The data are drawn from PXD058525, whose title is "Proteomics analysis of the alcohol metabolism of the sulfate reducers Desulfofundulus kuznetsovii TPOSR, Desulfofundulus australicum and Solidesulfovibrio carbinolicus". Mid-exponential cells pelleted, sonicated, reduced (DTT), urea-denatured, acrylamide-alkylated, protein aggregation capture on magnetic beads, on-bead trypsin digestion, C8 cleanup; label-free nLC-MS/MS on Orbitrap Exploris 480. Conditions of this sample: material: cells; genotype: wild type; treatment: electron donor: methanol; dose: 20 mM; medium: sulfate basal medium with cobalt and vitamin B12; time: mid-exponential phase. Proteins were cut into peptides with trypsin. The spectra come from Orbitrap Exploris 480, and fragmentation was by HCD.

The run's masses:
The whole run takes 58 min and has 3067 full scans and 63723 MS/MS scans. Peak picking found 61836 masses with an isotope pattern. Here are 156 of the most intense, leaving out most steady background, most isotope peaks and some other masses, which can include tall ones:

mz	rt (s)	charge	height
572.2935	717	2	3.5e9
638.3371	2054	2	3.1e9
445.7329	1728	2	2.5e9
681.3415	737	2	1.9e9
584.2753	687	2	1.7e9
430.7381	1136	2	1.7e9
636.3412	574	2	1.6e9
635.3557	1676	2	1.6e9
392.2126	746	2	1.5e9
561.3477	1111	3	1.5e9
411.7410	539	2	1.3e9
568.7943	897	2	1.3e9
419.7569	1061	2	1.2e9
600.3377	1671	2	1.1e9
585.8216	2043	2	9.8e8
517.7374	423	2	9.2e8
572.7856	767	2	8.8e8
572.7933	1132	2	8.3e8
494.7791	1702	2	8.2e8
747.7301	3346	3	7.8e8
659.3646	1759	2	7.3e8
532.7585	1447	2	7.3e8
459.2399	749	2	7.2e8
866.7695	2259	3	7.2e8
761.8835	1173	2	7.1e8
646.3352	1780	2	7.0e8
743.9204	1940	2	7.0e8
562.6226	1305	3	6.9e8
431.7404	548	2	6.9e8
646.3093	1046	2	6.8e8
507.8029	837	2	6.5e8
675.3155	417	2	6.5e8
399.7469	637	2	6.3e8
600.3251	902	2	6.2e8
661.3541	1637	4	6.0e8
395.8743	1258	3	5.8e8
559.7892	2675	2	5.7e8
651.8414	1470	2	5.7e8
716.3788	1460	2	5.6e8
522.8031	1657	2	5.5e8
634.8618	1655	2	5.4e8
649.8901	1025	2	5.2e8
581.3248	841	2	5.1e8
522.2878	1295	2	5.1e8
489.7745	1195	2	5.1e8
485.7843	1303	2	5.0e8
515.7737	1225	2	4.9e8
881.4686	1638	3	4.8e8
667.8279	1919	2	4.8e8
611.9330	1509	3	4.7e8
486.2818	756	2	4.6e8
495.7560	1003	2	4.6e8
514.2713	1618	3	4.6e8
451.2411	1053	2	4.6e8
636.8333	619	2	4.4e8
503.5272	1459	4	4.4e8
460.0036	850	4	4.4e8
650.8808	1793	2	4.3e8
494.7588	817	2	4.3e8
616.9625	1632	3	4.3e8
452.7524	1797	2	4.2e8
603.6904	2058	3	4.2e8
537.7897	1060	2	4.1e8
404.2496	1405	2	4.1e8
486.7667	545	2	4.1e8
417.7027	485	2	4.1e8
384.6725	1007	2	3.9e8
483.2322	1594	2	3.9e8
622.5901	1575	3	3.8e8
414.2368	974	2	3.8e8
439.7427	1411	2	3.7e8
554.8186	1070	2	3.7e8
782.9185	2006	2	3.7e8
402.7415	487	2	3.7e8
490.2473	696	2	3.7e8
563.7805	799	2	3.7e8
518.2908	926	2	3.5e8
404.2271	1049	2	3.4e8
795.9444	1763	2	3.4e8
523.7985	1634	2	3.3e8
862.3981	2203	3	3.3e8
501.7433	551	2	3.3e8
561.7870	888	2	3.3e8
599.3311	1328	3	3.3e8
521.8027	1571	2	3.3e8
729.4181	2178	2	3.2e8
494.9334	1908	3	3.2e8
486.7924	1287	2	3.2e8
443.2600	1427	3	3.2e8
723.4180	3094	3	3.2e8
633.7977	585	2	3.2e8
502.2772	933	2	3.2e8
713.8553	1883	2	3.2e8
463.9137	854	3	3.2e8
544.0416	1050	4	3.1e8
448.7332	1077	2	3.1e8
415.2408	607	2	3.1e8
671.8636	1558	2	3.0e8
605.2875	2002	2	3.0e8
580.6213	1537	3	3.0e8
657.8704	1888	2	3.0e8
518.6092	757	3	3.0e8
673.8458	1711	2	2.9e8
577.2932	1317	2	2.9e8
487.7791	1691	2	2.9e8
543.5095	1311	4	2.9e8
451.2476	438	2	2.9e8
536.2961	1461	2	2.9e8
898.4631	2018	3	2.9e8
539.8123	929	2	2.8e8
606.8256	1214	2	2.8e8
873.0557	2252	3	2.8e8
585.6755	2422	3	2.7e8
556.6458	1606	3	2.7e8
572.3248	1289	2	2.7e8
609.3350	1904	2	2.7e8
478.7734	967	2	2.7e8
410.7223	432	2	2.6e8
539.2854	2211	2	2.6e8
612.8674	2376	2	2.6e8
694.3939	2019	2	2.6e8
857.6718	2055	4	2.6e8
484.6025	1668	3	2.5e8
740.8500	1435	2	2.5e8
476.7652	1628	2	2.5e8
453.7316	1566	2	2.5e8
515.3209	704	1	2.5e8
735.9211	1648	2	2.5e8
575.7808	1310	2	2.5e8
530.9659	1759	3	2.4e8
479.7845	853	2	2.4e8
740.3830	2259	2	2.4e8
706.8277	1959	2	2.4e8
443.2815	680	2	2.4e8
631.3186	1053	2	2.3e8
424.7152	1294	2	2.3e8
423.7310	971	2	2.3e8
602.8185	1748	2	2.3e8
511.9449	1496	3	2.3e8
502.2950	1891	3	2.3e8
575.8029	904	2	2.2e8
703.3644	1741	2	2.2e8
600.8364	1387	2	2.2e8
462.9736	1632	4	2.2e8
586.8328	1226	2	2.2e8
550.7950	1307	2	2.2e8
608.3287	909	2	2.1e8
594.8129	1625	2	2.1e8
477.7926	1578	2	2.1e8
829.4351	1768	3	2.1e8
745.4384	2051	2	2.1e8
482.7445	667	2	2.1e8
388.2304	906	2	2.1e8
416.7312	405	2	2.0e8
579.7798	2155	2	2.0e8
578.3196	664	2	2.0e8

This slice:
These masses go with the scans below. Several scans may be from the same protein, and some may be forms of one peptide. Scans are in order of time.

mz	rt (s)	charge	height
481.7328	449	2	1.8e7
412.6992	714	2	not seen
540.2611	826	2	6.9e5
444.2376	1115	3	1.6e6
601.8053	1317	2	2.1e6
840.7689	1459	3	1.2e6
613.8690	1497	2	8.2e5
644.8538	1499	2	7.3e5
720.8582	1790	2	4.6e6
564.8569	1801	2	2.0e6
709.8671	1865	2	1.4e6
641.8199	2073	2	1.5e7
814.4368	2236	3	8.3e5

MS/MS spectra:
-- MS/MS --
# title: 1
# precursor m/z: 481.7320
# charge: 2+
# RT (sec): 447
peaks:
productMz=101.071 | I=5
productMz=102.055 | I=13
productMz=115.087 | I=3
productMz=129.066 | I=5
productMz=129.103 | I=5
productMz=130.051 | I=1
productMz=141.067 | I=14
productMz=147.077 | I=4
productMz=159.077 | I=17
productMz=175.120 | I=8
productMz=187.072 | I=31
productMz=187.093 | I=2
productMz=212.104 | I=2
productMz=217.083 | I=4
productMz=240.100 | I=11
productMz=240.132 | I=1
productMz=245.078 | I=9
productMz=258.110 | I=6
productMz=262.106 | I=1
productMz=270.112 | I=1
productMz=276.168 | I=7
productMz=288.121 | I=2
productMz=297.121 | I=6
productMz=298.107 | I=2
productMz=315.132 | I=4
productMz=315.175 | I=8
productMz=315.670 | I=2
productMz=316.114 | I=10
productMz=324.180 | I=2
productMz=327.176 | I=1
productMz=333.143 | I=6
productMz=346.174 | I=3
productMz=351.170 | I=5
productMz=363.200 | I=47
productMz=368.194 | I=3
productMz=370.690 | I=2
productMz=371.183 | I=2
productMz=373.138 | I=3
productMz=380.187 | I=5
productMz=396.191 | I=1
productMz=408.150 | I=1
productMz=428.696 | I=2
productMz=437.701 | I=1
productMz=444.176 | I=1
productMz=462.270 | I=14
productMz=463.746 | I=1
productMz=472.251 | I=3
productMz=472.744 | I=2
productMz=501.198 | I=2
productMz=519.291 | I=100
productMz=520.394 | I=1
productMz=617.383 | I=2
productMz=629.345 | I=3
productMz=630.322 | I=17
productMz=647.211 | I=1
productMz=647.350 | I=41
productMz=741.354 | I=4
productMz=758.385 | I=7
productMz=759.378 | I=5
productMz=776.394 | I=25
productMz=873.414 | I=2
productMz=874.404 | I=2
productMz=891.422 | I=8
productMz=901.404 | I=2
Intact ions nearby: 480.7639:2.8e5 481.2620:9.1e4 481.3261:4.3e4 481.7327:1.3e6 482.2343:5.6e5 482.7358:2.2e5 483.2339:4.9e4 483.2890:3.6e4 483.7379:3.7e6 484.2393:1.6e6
ID: ADEQGVSTR 0.99
Protein: YkgJ family cysteine cluster protein (C3Y92_02885, A0A4P6HK66, Solidesulfovibrio carbinolicus)
What each peak is:
mz,ion
101.071,Q immonium
102.055,E immonium
159.077,a2
175.120,y1
187.072,b2
217.083,int DE-28
240.100,int EQ-18
245.078,int DE
258.110,int EQ
276.168,y2
288.121,a3
297.121,int EQG-18
298.107,b3-18
315.132,int EQG
315.175,y6-18^2+
316.114,b3
324.180,y6^2+
346.174,y3-17
363.200,y3
373.138,int DEQ
380.187,y7-17^2+
437.701,y8-17^2+
444.176,b4
462.270,y4
501.198,b5
519.291,y5
629.345,y6-18
630.322,y6-17
647.350,y6
758.385,y7-18
776.394,y7
873.414,y8-18
891.422,y8

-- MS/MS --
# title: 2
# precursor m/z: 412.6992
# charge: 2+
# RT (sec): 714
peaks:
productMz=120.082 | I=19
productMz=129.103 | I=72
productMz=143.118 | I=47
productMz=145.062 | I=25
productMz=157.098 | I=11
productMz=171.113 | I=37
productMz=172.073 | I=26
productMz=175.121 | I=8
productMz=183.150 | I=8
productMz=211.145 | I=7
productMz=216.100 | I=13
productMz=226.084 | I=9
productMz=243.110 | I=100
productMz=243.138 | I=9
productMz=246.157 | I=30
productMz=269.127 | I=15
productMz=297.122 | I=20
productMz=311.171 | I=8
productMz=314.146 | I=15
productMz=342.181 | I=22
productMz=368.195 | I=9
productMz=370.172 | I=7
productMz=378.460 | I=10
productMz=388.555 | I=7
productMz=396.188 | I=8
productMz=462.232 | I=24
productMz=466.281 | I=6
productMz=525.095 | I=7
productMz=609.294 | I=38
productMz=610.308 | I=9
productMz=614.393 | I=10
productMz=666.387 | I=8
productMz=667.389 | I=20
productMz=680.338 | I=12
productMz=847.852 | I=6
ID: SGAFTDAR 0.99
Protein: Fis family transcriptional regulator (C3Y92_12485, A0A4P6HLD6, Solidesulfovibrio carbinolicus)
What each peak is:
mz,ion
120.082,F immonium
145.062,b2
175.121,y1
216.100,b3
246.157,y2
462.232,y4
609.294,y5
680.338,y6

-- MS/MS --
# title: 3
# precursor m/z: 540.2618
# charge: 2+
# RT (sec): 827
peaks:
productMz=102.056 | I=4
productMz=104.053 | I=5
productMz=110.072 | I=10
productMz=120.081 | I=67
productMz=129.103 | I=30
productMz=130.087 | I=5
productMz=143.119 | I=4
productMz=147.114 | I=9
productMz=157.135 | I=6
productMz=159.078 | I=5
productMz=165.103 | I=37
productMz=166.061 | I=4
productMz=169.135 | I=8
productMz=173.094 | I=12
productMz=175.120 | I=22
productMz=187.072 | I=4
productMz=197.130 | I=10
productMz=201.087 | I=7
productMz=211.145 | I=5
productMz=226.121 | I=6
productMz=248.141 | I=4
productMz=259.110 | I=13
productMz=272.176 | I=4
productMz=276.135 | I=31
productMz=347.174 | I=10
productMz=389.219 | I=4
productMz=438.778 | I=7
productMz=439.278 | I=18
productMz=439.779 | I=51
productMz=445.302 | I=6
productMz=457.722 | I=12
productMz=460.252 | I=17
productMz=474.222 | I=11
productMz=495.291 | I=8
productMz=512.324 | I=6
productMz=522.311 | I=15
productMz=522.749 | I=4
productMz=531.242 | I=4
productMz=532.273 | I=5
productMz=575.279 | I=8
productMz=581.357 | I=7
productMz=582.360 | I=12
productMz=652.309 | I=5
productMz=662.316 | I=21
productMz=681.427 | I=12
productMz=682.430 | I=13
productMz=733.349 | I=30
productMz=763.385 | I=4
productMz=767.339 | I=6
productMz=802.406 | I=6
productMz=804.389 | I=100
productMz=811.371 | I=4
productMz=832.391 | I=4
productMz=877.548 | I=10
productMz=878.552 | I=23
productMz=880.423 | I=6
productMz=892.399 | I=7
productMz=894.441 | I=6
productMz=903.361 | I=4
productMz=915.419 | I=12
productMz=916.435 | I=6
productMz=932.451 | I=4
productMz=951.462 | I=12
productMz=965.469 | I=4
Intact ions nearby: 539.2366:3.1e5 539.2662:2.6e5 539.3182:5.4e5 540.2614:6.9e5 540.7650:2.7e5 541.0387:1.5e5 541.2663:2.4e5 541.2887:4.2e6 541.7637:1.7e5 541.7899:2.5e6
ID: FQAASDAVDR 0.99
Protein: Fis family transcriptional regulator (C3Y92_12485, A0A4P6HLD6, Solidesulfovibrio carbinolicus)
What each peak is:
mz,ion
120.081,F immonium
159.078,int AS
175.120,y1
187.072,int DA
248.141,a2
259.110,b2-17
276.135,b2
347.174,b3
389.219,y3
457.722,y9-18^2+
460.252,y4
575.279,y5
662.316,y6
733.349,y7
804.389,y8
915.419,y9-17
932.451,y9
Further peaks fit a co-eluting peptide: KAIDDNFTR (2+), giving y5 652.309, y6 767.339, y7 880.423, y8 951.462

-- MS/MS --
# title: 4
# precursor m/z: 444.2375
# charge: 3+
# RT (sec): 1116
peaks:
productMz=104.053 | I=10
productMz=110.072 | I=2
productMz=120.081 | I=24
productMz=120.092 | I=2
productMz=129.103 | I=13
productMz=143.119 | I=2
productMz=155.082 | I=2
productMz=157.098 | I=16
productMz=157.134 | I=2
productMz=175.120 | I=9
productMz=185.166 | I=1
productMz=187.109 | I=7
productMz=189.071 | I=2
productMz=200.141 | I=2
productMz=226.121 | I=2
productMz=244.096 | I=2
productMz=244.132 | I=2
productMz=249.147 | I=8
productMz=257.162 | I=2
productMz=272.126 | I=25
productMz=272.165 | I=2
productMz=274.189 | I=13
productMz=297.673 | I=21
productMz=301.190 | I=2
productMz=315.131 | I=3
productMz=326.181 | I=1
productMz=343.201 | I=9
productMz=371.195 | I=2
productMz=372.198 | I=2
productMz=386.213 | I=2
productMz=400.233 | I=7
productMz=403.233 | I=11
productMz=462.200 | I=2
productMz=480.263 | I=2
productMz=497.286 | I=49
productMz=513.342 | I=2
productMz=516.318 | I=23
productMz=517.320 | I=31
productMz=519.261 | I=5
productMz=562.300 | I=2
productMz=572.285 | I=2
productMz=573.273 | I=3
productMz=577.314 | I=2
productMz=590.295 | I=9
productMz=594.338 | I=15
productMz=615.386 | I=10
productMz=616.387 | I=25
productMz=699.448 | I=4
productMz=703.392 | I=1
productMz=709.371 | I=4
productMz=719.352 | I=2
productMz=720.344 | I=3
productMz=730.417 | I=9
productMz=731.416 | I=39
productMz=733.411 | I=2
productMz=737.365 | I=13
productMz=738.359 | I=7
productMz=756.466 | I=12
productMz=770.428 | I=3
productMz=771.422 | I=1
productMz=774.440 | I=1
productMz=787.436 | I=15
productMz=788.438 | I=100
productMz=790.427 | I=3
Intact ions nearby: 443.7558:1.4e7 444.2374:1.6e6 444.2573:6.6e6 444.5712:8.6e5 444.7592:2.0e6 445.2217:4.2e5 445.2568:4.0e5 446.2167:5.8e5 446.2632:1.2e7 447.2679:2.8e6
ID: KFNEAFPPGPAR 0.99
Protein: YkgJ family cysteine cluster protein (C3Y92_02885, A0A4P6HK66, Solidesulfovibrio carbinolicus)
What each peak is:
mz,ion
120.081,F immonium
175.120,y1
226.121,int GPA
249.147,y5^2+
297.673,y6^2+
315.131,int NEA
326.181,y3-17
400.233,y4
462.200,int FNEA
480.263,y5-17
497.286,y5
519.261,b4
562.300,a5
572.285,b5-18
573.273,b5-17
577.314,y6-17
590.295,b5
594.338,y6
709.371,a6
719.352,b6-18
720.344,b6-17
737.365,b6
Further peaks fit a co-eluting peptide: MGSVLVGPK (2+), giving b2 189.071, y3 301.190, y5 513.342, y7 699.448, y8 756.466

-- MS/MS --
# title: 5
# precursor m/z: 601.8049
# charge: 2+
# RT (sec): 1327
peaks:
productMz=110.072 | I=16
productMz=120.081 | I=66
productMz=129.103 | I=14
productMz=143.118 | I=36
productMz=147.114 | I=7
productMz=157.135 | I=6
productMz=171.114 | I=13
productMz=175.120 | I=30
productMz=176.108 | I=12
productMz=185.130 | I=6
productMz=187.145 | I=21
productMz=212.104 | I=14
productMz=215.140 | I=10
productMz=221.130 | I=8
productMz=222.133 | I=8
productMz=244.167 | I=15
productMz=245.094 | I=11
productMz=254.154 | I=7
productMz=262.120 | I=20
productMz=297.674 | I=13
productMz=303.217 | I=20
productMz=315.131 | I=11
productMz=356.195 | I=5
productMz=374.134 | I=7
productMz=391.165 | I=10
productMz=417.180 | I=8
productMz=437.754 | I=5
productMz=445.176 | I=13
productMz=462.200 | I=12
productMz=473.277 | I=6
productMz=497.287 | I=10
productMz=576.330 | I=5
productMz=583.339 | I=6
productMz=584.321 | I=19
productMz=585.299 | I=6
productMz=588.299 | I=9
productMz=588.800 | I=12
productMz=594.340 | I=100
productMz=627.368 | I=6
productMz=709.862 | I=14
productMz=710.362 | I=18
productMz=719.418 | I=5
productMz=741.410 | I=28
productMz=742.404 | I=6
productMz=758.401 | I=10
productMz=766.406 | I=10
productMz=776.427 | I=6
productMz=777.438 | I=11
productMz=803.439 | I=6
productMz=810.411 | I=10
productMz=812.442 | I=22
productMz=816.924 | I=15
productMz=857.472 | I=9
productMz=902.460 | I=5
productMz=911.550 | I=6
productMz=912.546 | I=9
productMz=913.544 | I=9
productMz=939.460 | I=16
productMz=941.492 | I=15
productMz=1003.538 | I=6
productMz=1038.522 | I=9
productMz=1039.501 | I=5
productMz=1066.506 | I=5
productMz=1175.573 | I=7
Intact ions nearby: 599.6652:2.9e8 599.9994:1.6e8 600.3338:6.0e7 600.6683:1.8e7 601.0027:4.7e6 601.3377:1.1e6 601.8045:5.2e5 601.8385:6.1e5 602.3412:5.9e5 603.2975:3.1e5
Relative to scan 4, this peptide measures about 128.10 Da lighter. Recurring here: that scan's y1, y5, y6 and y6^2+. Shifted by that mass: that scan's b4 to 391.165 (b3 here), b5 to 462.200 (b4 here).
ID: FNEAFPPGPAR 0.99
Protein: YkgJ family cysteine cluster protein (C3Y92_02885, A0A4P6HK66, Solidesulfovibrio carbinolicus)
What each peak is:
mz,ion
120.081,F immonium
175.120,y1
245.094,b2-17
262.120,b2
297.674,y6^2+
315.131,int NEA
374.134,b3-17
391.165,b3
445.176,b4-17
462.200,b4
497.287,y5
594.340,y6
741.410,y7
812.442,y8
941.492,y9

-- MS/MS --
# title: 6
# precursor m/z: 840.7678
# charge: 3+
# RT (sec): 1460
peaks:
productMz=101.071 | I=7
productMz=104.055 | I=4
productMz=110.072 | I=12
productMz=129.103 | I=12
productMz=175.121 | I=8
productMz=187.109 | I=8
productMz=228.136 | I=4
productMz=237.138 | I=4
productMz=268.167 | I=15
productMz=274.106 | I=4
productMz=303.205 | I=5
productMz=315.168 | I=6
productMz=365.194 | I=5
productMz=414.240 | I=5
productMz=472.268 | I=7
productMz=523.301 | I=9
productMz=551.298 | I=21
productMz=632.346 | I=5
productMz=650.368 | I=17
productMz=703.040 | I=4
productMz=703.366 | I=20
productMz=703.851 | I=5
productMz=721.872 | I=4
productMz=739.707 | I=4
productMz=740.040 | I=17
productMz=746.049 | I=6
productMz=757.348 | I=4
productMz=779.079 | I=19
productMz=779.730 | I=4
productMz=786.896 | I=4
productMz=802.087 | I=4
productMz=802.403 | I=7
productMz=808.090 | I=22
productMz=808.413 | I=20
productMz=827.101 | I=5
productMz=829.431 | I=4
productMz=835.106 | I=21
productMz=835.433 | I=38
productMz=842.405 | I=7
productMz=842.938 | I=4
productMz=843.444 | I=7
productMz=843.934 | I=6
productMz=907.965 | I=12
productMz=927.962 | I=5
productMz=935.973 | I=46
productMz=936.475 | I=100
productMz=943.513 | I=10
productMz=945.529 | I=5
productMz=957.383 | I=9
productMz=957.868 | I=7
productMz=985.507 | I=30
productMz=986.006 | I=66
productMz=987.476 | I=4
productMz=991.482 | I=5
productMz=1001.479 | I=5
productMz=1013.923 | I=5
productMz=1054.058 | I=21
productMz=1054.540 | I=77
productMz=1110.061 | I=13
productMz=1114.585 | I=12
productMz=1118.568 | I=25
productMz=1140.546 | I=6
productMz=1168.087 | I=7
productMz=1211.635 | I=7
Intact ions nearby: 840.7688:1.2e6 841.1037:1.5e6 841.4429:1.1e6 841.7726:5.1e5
ID: VSVQHVGEIERGDGNPTLQSLER 0.90
Protein: XRE family transcriptional regulator (C3Y92_15800, A0A4P6HPJ7, Solidesulfovibrio carbinolicus)
What each peak is:
mz,ion
101.071,Q immonium
110.072,H immonium
175.121,y1
187.109,b2
268.167,b3-18
315.168,int SVQ
365.194,int VQH
414.240,b4
472.268,y8^2+
523.301,a5
551.298,b5
632.346,y5
650.368,b6
703.851,b13^2+
721.872,y13^2+
835.106,precursor-17^3+
835.433,precursor-17^3+ iso1
842.938,y15^2+
843.444,y15^2+ iso1
935.973,y17^2+
936.475,b18-17^2+
943.513,y8
985.507,y18^2+
986.006,y18^2+ iso1
1114.585,y10

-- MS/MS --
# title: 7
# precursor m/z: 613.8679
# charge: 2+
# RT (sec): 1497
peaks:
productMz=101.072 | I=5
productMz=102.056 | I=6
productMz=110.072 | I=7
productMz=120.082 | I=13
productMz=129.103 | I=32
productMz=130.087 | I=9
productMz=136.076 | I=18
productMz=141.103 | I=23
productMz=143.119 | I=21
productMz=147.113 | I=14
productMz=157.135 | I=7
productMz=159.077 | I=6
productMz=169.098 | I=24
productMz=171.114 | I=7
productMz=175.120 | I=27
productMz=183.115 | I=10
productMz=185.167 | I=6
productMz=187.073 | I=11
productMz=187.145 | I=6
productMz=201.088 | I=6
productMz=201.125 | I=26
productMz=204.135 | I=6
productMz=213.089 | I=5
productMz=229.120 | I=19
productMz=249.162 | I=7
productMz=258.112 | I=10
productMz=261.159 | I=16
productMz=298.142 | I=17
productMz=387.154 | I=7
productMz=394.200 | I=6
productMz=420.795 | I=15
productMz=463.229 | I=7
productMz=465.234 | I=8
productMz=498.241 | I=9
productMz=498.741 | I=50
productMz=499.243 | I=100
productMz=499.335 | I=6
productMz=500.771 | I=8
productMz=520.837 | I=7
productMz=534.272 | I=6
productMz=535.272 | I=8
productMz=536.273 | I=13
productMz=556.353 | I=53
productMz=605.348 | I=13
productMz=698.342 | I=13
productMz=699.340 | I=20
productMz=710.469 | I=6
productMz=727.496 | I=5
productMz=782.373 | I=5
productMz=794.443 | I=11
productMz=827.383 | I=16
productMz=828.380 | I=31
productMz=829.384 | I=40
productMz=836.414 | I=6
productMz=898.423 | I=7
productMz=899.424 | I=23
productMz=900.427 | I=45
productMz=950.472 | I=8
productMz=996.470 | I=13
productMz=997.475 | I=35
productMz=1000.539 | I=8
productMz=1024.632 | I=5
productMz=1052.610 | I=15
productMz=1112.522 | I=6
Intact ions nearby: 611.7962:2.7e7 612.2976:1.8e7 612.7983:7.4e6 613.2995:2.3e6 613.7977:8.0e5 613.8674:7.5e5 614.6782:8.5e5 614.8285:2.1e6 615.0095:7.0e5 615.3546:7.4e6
ID: no peptide assigned

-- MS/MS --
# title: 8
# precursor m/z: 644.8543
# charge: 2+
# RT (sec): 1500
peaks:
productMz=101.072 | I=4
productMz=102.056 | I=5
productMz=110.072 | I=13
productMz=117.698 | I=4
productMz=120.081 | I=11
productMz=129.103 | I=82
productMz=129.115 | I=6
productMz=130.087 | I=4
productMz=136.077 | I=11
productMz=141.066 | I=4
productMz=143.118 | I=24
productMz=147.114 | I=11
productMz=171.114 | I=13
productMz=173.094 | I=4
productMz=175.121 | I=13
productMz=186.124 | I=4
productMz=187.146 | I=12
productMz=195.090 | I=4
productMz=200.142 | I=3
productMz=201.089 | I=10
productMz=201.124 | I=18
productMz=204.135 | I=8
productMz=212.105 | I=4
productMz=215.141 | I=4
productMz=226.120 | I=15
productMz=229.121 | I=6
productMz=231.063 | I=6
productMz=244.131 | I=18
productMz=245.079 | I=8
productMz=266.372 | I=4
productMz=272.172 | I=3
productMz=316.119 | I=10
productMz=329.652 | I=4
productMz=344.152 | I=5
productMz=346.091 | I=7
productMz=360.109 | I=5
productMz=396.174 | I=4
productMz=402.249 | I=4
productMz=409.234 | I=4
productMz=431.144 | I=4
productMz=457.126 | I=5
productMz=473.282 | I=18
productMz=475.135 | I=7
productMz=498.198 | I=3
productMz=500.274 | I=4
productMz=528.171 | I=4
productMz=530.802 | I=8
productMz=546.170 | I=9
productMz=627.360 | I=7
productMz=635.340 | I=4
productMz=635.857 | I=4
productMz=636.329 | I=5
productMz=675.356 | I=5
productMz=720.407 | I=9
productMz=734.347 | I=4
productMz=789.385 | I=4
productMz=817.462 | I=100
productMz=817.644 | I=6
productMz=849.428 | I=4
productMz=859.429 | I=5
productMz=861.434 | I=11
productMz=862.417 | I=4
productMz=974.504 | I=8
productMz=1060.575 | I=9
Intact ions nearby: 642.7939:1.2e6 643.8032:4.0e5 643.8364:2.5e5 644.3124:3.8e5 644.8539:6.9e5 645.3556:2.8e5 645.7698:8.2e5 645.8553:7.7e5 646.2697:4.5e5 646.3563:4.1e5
ID: DLDKPEFAVVR 0.60
Protein: Crp/Fnr family transcriptional regulator (C3Y92_11900, A0A4P6HLK5, Solidesulfovibrio carbinolicus), if the peptide is right
What each peak is:
mz,ion
102.056,E immonium
120.081,F immonium
129.115,R immonium
175.121,y1
201.124,a2
229.121,b2
344.152,b3
409.234,y7^2+
473.282,y8^2+
530.802,y9^2+
635.857,precursor-18^2+
636.329,precursor-17^2+
720.407,y6
817.462,y7
1060.575,y9

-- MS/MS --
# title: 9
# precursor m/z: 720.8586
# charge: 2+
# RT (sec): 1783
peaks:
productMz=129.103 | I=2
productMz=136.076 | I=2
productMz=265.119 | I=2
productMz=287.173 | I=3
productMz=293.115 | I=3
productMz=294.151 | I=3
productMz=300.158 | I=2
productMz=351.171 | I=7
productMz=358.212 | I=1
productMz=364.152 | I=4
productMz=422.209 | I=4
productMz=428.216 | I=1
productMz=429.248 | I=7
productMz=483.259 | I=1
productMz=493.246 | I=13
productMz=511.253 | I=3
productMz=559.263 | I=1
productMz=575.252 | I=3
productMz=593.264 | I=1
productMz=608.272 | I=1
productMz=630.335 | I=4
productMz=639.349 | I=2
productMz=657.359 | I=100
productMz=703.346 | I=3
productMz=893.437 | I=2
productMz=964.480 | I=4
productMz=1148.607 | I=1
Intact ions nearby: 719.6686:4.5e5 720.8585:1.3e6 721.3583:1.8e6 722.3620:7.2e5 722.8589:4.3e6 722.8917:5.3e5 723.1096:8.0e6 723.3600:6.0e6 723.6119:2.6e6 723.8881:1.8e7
ID: YEAIAAEADAAFAK 0.90
Protein: YkgJ family cysteine cluster protein (C3Y92_02885, A0A4P6HK66, Solidesulfovibrio carbinolicus)
What each peak is:
mz,ion
129.103,y1-18
136.076,Y immonium
265.119,a2
293.115,b2
364.152,b3
893.437,y9
964.480,y10
1148.607,y12

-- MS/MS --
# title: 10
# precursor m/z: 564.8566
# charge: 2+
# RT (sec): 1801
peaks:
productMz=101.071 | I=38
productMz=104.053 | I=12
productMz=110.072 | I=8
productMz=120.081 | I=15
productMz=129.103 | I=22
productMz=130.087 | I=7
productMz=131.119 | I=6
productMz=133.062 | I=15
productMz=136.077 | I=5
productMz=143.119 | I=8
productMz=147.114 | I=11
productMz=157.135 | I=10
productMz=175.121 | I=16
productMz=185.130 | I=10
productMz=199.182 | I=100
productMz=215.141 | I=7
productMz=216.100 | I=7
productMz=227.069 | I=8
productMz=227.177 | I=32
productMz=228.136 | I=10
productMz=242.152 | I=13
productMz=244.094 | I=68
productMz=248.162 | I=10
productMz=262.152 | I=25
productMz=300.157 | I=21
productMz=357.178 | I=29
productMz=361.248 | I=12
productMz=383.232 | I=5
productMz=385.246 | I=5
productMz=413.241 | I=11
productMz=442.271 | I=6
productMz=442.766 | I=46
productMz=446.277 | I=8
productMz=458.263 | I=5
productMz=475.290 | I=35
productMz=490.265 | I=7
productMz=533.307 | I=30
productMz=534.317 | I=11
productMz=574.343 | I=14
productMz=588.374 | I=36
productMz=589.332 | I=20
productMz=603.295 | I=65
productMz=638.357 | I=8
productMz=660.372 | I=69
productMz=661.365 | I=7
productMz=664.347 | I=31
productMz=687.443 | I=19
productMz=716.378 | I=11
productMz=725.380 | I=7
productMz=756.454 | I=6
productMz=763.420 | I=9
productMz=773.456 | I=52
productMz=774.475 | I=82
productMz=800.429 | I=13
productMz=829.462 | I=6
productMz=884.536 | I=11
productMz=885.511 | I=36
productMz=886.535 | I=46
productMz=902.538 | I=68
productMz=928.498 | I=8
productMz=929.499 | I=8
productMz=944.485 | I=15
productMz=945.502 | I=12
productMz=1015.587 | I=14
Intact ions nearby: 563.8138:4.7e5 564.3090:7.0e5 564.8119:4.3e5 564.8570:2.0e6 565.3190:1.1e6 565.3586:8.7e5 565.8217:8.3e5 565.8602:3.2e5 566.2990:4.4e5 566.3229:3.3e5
ID: LLQSVINLTK 0.99
Protein: XRE family transcriptional regulator (C3Y92_15800, A0A4P6HPJ7, Solidesulfovibrio carbinolicus)
What each peak is:
mz,ion
101.071,Q immonium
129.103,y1-18
130.087,y1-17
147.114,y1
199.182,a2
227.177,b2
248.162,y2
361.248,y3
442.271,b4
442.766,y8-18^2+
458.263,y4-17
475.290,y4
588.374,y5
687.443,y6
774.475,y7
885.511,y8-17
902.538,y8
Further peaks fit a co-eluting peptide: DQLIAVIDSR (2+), giving y1 175.121, b2 244.094, y2 262.152, b3 357.178, y4 490.265, y5 589.332, y6 660.372, y7 773.456, y8 886.535

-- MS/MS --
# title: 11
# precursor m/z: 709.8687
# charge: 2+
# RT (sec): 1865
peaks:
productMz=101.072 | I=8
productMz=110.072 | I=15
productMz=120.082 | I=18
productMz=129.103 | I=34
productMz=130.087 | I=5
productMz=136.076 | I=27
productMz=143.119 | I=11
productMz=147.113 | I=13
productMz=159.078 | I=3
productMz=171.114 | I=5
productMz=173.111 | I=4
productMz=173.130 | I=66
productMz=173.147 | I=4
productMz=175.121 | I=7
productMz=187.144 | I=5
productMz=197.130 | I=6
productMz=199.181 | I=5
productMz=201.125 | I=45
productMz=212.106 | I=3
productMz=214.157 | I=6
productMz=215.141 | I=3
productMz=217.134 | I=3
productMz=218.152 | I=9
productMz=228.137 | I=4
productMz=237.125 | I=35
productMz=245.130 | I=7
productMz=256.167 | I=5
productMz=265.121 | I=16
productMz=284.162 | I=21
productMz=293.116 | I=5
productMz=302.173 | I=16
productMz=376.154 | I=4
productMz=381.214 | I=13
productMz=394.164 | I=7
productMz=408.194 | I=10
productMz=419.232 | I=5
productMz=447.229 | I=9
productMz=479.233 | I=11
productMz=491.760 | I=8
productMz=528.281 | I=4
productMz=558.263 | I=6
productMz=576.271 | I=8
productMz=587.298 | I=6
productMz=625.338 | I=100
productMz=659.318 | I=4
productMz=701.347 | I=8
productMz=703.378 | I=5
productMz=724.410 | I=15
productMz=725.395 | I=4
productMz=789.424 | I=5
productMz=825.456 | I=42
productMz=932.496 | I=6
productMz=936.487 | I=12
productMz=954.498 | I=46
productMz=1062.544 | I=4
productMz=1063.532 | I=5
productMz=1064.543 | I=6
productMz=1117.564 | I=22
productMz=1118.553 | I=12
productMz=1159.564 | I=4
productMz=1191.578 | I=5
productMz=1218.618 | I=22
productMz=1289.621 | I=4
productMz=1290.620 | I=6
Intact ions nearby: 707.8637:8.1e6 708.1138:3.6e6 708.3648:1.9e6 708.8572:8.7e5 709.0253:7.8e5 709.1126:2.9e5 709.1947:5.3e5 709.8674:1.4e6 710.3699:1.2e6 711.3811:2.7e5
ID: SLTYETVPFYAK 0.99
Protein: NADH-quinone oxidoreductase subunit F (SAMN02745219_03254, A0A1M6LVU7, Desulfofundulus thermosubterraneus)
What each peak is:
mz,ion
120.082,F immonium
129.103,y1-18
130.087,y1-17
136.076,Y immonium
147.113,y1
173.130,a2
187.144,int LT-28
197.130,int VP
201.125,b2
215.141,int LT
217.134,int PF-28
218.152,y2
237.125,int TY-28
245.130,int PF
265.121,int TY
284.162,b3-18
293.116,int YE
302.173,b3
376.154,int TYE-18
381.214,y3
394.164,int TYE
408.194,int PFY
447.229,b4-18
479.233,int PFYA
528.281,y4
576.271,b5-18
625.338,y5
701.347,precursor-17^2+
724.410,y6
825.456,y7
936.487,y8-18
954.498,y8
1117.564,y9
1218.618,y10

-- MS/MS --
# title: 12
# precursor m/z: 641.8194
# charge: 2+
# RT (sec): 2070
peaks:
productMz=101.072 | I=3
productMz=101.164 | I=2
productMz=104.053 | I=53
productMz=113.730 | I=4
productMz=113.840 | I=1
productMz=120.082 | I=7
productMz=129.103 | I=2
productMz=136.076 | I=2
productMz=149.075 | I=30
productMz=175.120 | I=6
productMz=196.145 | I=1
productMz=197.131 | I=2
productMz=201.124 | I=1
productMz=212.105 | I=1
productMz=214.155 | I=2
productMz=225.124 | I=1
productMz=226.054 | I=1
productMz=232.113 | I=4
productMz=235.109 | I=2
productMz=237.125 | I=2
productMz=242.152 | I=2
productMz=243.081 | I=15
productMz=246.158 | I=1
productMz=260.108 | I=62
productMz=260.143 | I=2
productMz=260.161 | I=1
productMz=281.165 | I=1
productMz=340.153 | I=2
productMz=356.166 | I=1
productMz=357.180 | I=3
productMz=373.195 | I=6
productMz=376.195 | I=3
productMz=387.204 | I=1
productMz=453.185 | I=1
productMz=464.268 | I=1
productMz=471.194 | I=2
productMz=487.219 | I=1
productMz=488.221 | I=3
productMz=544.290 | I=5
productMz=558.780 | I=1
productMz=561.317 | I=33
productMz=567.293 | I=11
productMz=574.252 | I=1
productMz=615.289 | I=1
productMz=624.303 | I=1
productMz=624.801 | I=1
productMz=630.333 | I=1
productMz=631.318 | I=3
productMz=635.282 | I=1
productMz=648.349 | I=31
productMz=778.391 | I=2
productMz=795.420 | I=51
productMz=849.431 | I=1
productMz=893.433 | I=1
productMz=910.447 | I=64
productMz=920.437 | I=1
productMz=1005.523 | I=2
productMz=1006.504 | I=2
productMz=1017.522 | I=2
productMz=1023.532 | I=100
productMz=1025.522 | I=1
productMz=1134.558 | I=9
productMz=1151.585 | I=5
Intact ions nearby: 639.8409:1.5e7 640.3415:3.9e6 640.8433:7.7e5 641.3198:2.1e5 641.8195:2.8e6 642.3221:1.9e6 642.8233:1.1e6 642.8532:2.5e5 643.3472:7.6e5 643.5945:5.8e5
ID: MQLDFSPAFAR 0.99
Protein: YkgJ family cysteine cluster protein (C3Y92_02885, A0A4P6HK66, Solidesulfovibrio carbinolicus)
What each peak is:
mz,ion
101.072,Q immonium
104.053,M immonium
120.082,F immonium
175.120,y1
214.155,int QL-28
232.113,a2
235.109,int FS
242.152,int QL
243.081,b2-17
246.158,y2
260.108,b2
281.165,y5^2+
356.166,b3-17
357.180,int QLD
373.195,b3
387.204,int PAFA
464.268,y4
471.194,b4-17
488.221,b4
544.290,y5-17
561.317,y5
567.293,y10-18^2+
630.333,y6-18
631.318,y6-17
635.282,b5
648.349,y6
778.391,y7-17
795.420,y7
910.447,y8
1005.523,y9-18
1006.504,y9-17
1023.532,y9
1134.558,y10-17
1151.585,y10

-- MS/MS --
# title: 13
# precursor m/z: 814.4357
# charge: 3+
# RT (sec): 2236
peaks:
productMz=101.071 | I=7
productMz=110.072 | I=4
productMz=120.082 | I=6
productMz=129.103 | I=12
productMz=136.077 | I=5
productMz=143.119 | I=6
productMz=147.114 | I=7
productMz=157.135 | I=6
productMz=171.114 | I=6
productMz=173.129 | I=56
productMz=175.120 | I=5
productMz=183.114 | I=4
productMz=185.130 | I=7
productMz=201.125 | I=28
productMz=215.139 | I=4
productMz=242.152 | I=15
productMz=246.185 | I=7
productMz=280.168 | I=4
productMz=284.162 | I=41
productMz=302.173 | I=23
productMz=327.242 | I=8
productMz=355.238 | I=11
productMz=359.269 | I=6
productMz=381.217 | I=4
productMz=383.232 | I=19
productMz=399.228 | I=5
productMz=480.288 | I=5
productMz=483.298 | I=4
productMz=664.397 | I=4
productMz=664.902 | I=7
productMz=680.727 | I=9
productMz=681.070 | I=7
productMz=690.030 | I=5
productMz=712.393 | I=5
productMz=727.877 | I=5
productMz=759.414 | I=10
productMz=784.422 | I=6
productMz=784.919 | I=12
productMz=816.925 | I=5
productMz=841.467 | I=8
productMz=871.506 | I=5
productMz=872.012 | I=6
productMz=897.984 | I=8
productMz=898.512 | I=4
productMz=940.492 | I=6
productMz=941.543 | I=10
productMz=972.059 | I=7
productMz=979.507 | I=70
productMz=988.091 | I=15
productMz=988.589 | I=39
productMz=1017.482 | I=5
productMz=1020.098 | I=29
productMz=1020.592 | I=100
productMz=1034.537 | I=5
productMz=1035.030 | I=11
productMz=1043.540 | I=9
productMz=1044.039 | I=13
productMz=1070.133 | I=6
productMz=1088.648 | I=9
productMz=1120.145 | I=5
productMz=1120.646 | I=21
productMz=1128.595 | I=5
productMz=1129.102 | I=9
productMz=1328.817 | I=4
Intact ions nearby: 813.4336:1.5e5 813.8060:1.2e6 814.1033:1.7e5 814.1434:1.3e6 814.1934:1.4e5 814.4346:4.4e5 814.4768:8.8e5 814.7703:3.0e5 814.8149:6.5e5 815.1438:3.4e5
ID: LAGLQPLDDFGTRDPQLSEIVR as its M+1 isotope 0.90
Protein: Fis family transcriptional regulator (C3Y92_12485, A0A4P6HLD6, Solidesulfovibrio carbinolicus)
What each peak is:
mz,ion
101.071,Q immonium
120.082,F immonium
157.135,a2
175.120,y1
185.130,b2
242.152,b3
327.242,a4
355.238,b4
483.298,b5
759.414,y13^2+
816.925,y14^2+
941.543,y8
979.507,y17^2+
1034.537,y18-18^2+
1035.030,y18-17^2+
1043.540,y18^2+
1044.039,y18^2+ iso1
1128.595,y20^2+
1129.102,y20^2+ iso1

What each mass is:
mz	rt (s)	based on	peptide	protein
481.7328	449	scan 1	ADEQGVSTR	YkgJ family cysteine cluster protein (A0A4P6HK66)
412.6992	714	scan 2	SGAFTDAR	Fis family transcriptional regulator (A0A4P6HLD6)
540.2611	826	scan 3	FQAASDAVDR	Fis family transcriptional regulator (A0A4P6HLD6)
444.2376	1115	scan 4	KFNEAFPPGPAR	YkgJ family cysteine cluster protein (A0A4P6HK66)
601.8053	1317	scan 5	FNEAFPPGPAR	YkgJ family cysteine cluster protein (A0A4P6HK66)
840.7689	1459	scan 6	VSVQHVGEIERGDGNPTLQSLER	XRE family transcriptional regulator (A0A4P6HPJ7)
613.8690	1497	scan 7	unknown	-
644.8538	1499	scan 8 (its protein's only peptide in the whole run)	DLDKPEFAVVR (uncertain)	Crp/Fnr family transcriptional regulator (A0A4P6HLK5), if the peptide is right (rests on one peptide)
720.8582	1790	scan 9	YEAIAAEADAAFAK	YkgJ family cysteine cluster protein (A0A4P6HK66)
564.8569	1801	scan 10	LLQSVINLTK	XRE family transcriptional regulator (A0A4P6HPJ7)
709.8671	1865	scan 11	SLTYETVPFYAK	NADH-quinone oxidoreductase subunit F (A0A1M6LVU7)
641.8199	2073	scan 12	MQLDFSPAFAR	YkgJ family cysteine cluster protein (A0A4P6HK66)
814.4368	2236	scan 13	LAGLQPLDDFGTRDPQLSEIVR as its M+1 isotope	Fis family transcriptional regulator (A0A4P6HLD6)

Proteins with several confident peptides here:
- Scans 1, 4, 5, 9 and 12: 5 peptides of YkgJ family cysteine cluster protein (C3Y92_02885, A0A4P6HK66, Solidesulfovibrio carbinolicus). These scans cover residues 1-25, 61-72 and 96-104 of its 284 residues.
- Scans 2, 3 and 13: 3 peptides of Fis family transcriptional regulator (C3Y92_12485, A0A4P6HLD6, Solidesulfovibrio carbinolicus). These scans cover residues 132-153, 215-222 and 406-415 of its 445 residues.
- Scans 6 and 10: 2 peptides of XRE family transcriptional regulator (C3Y92_15800, A0A4P6HPJ7, Solidesulfovibrio carbinolicus). These scans cover residues 32-54 and 97-106 of its 113 residues.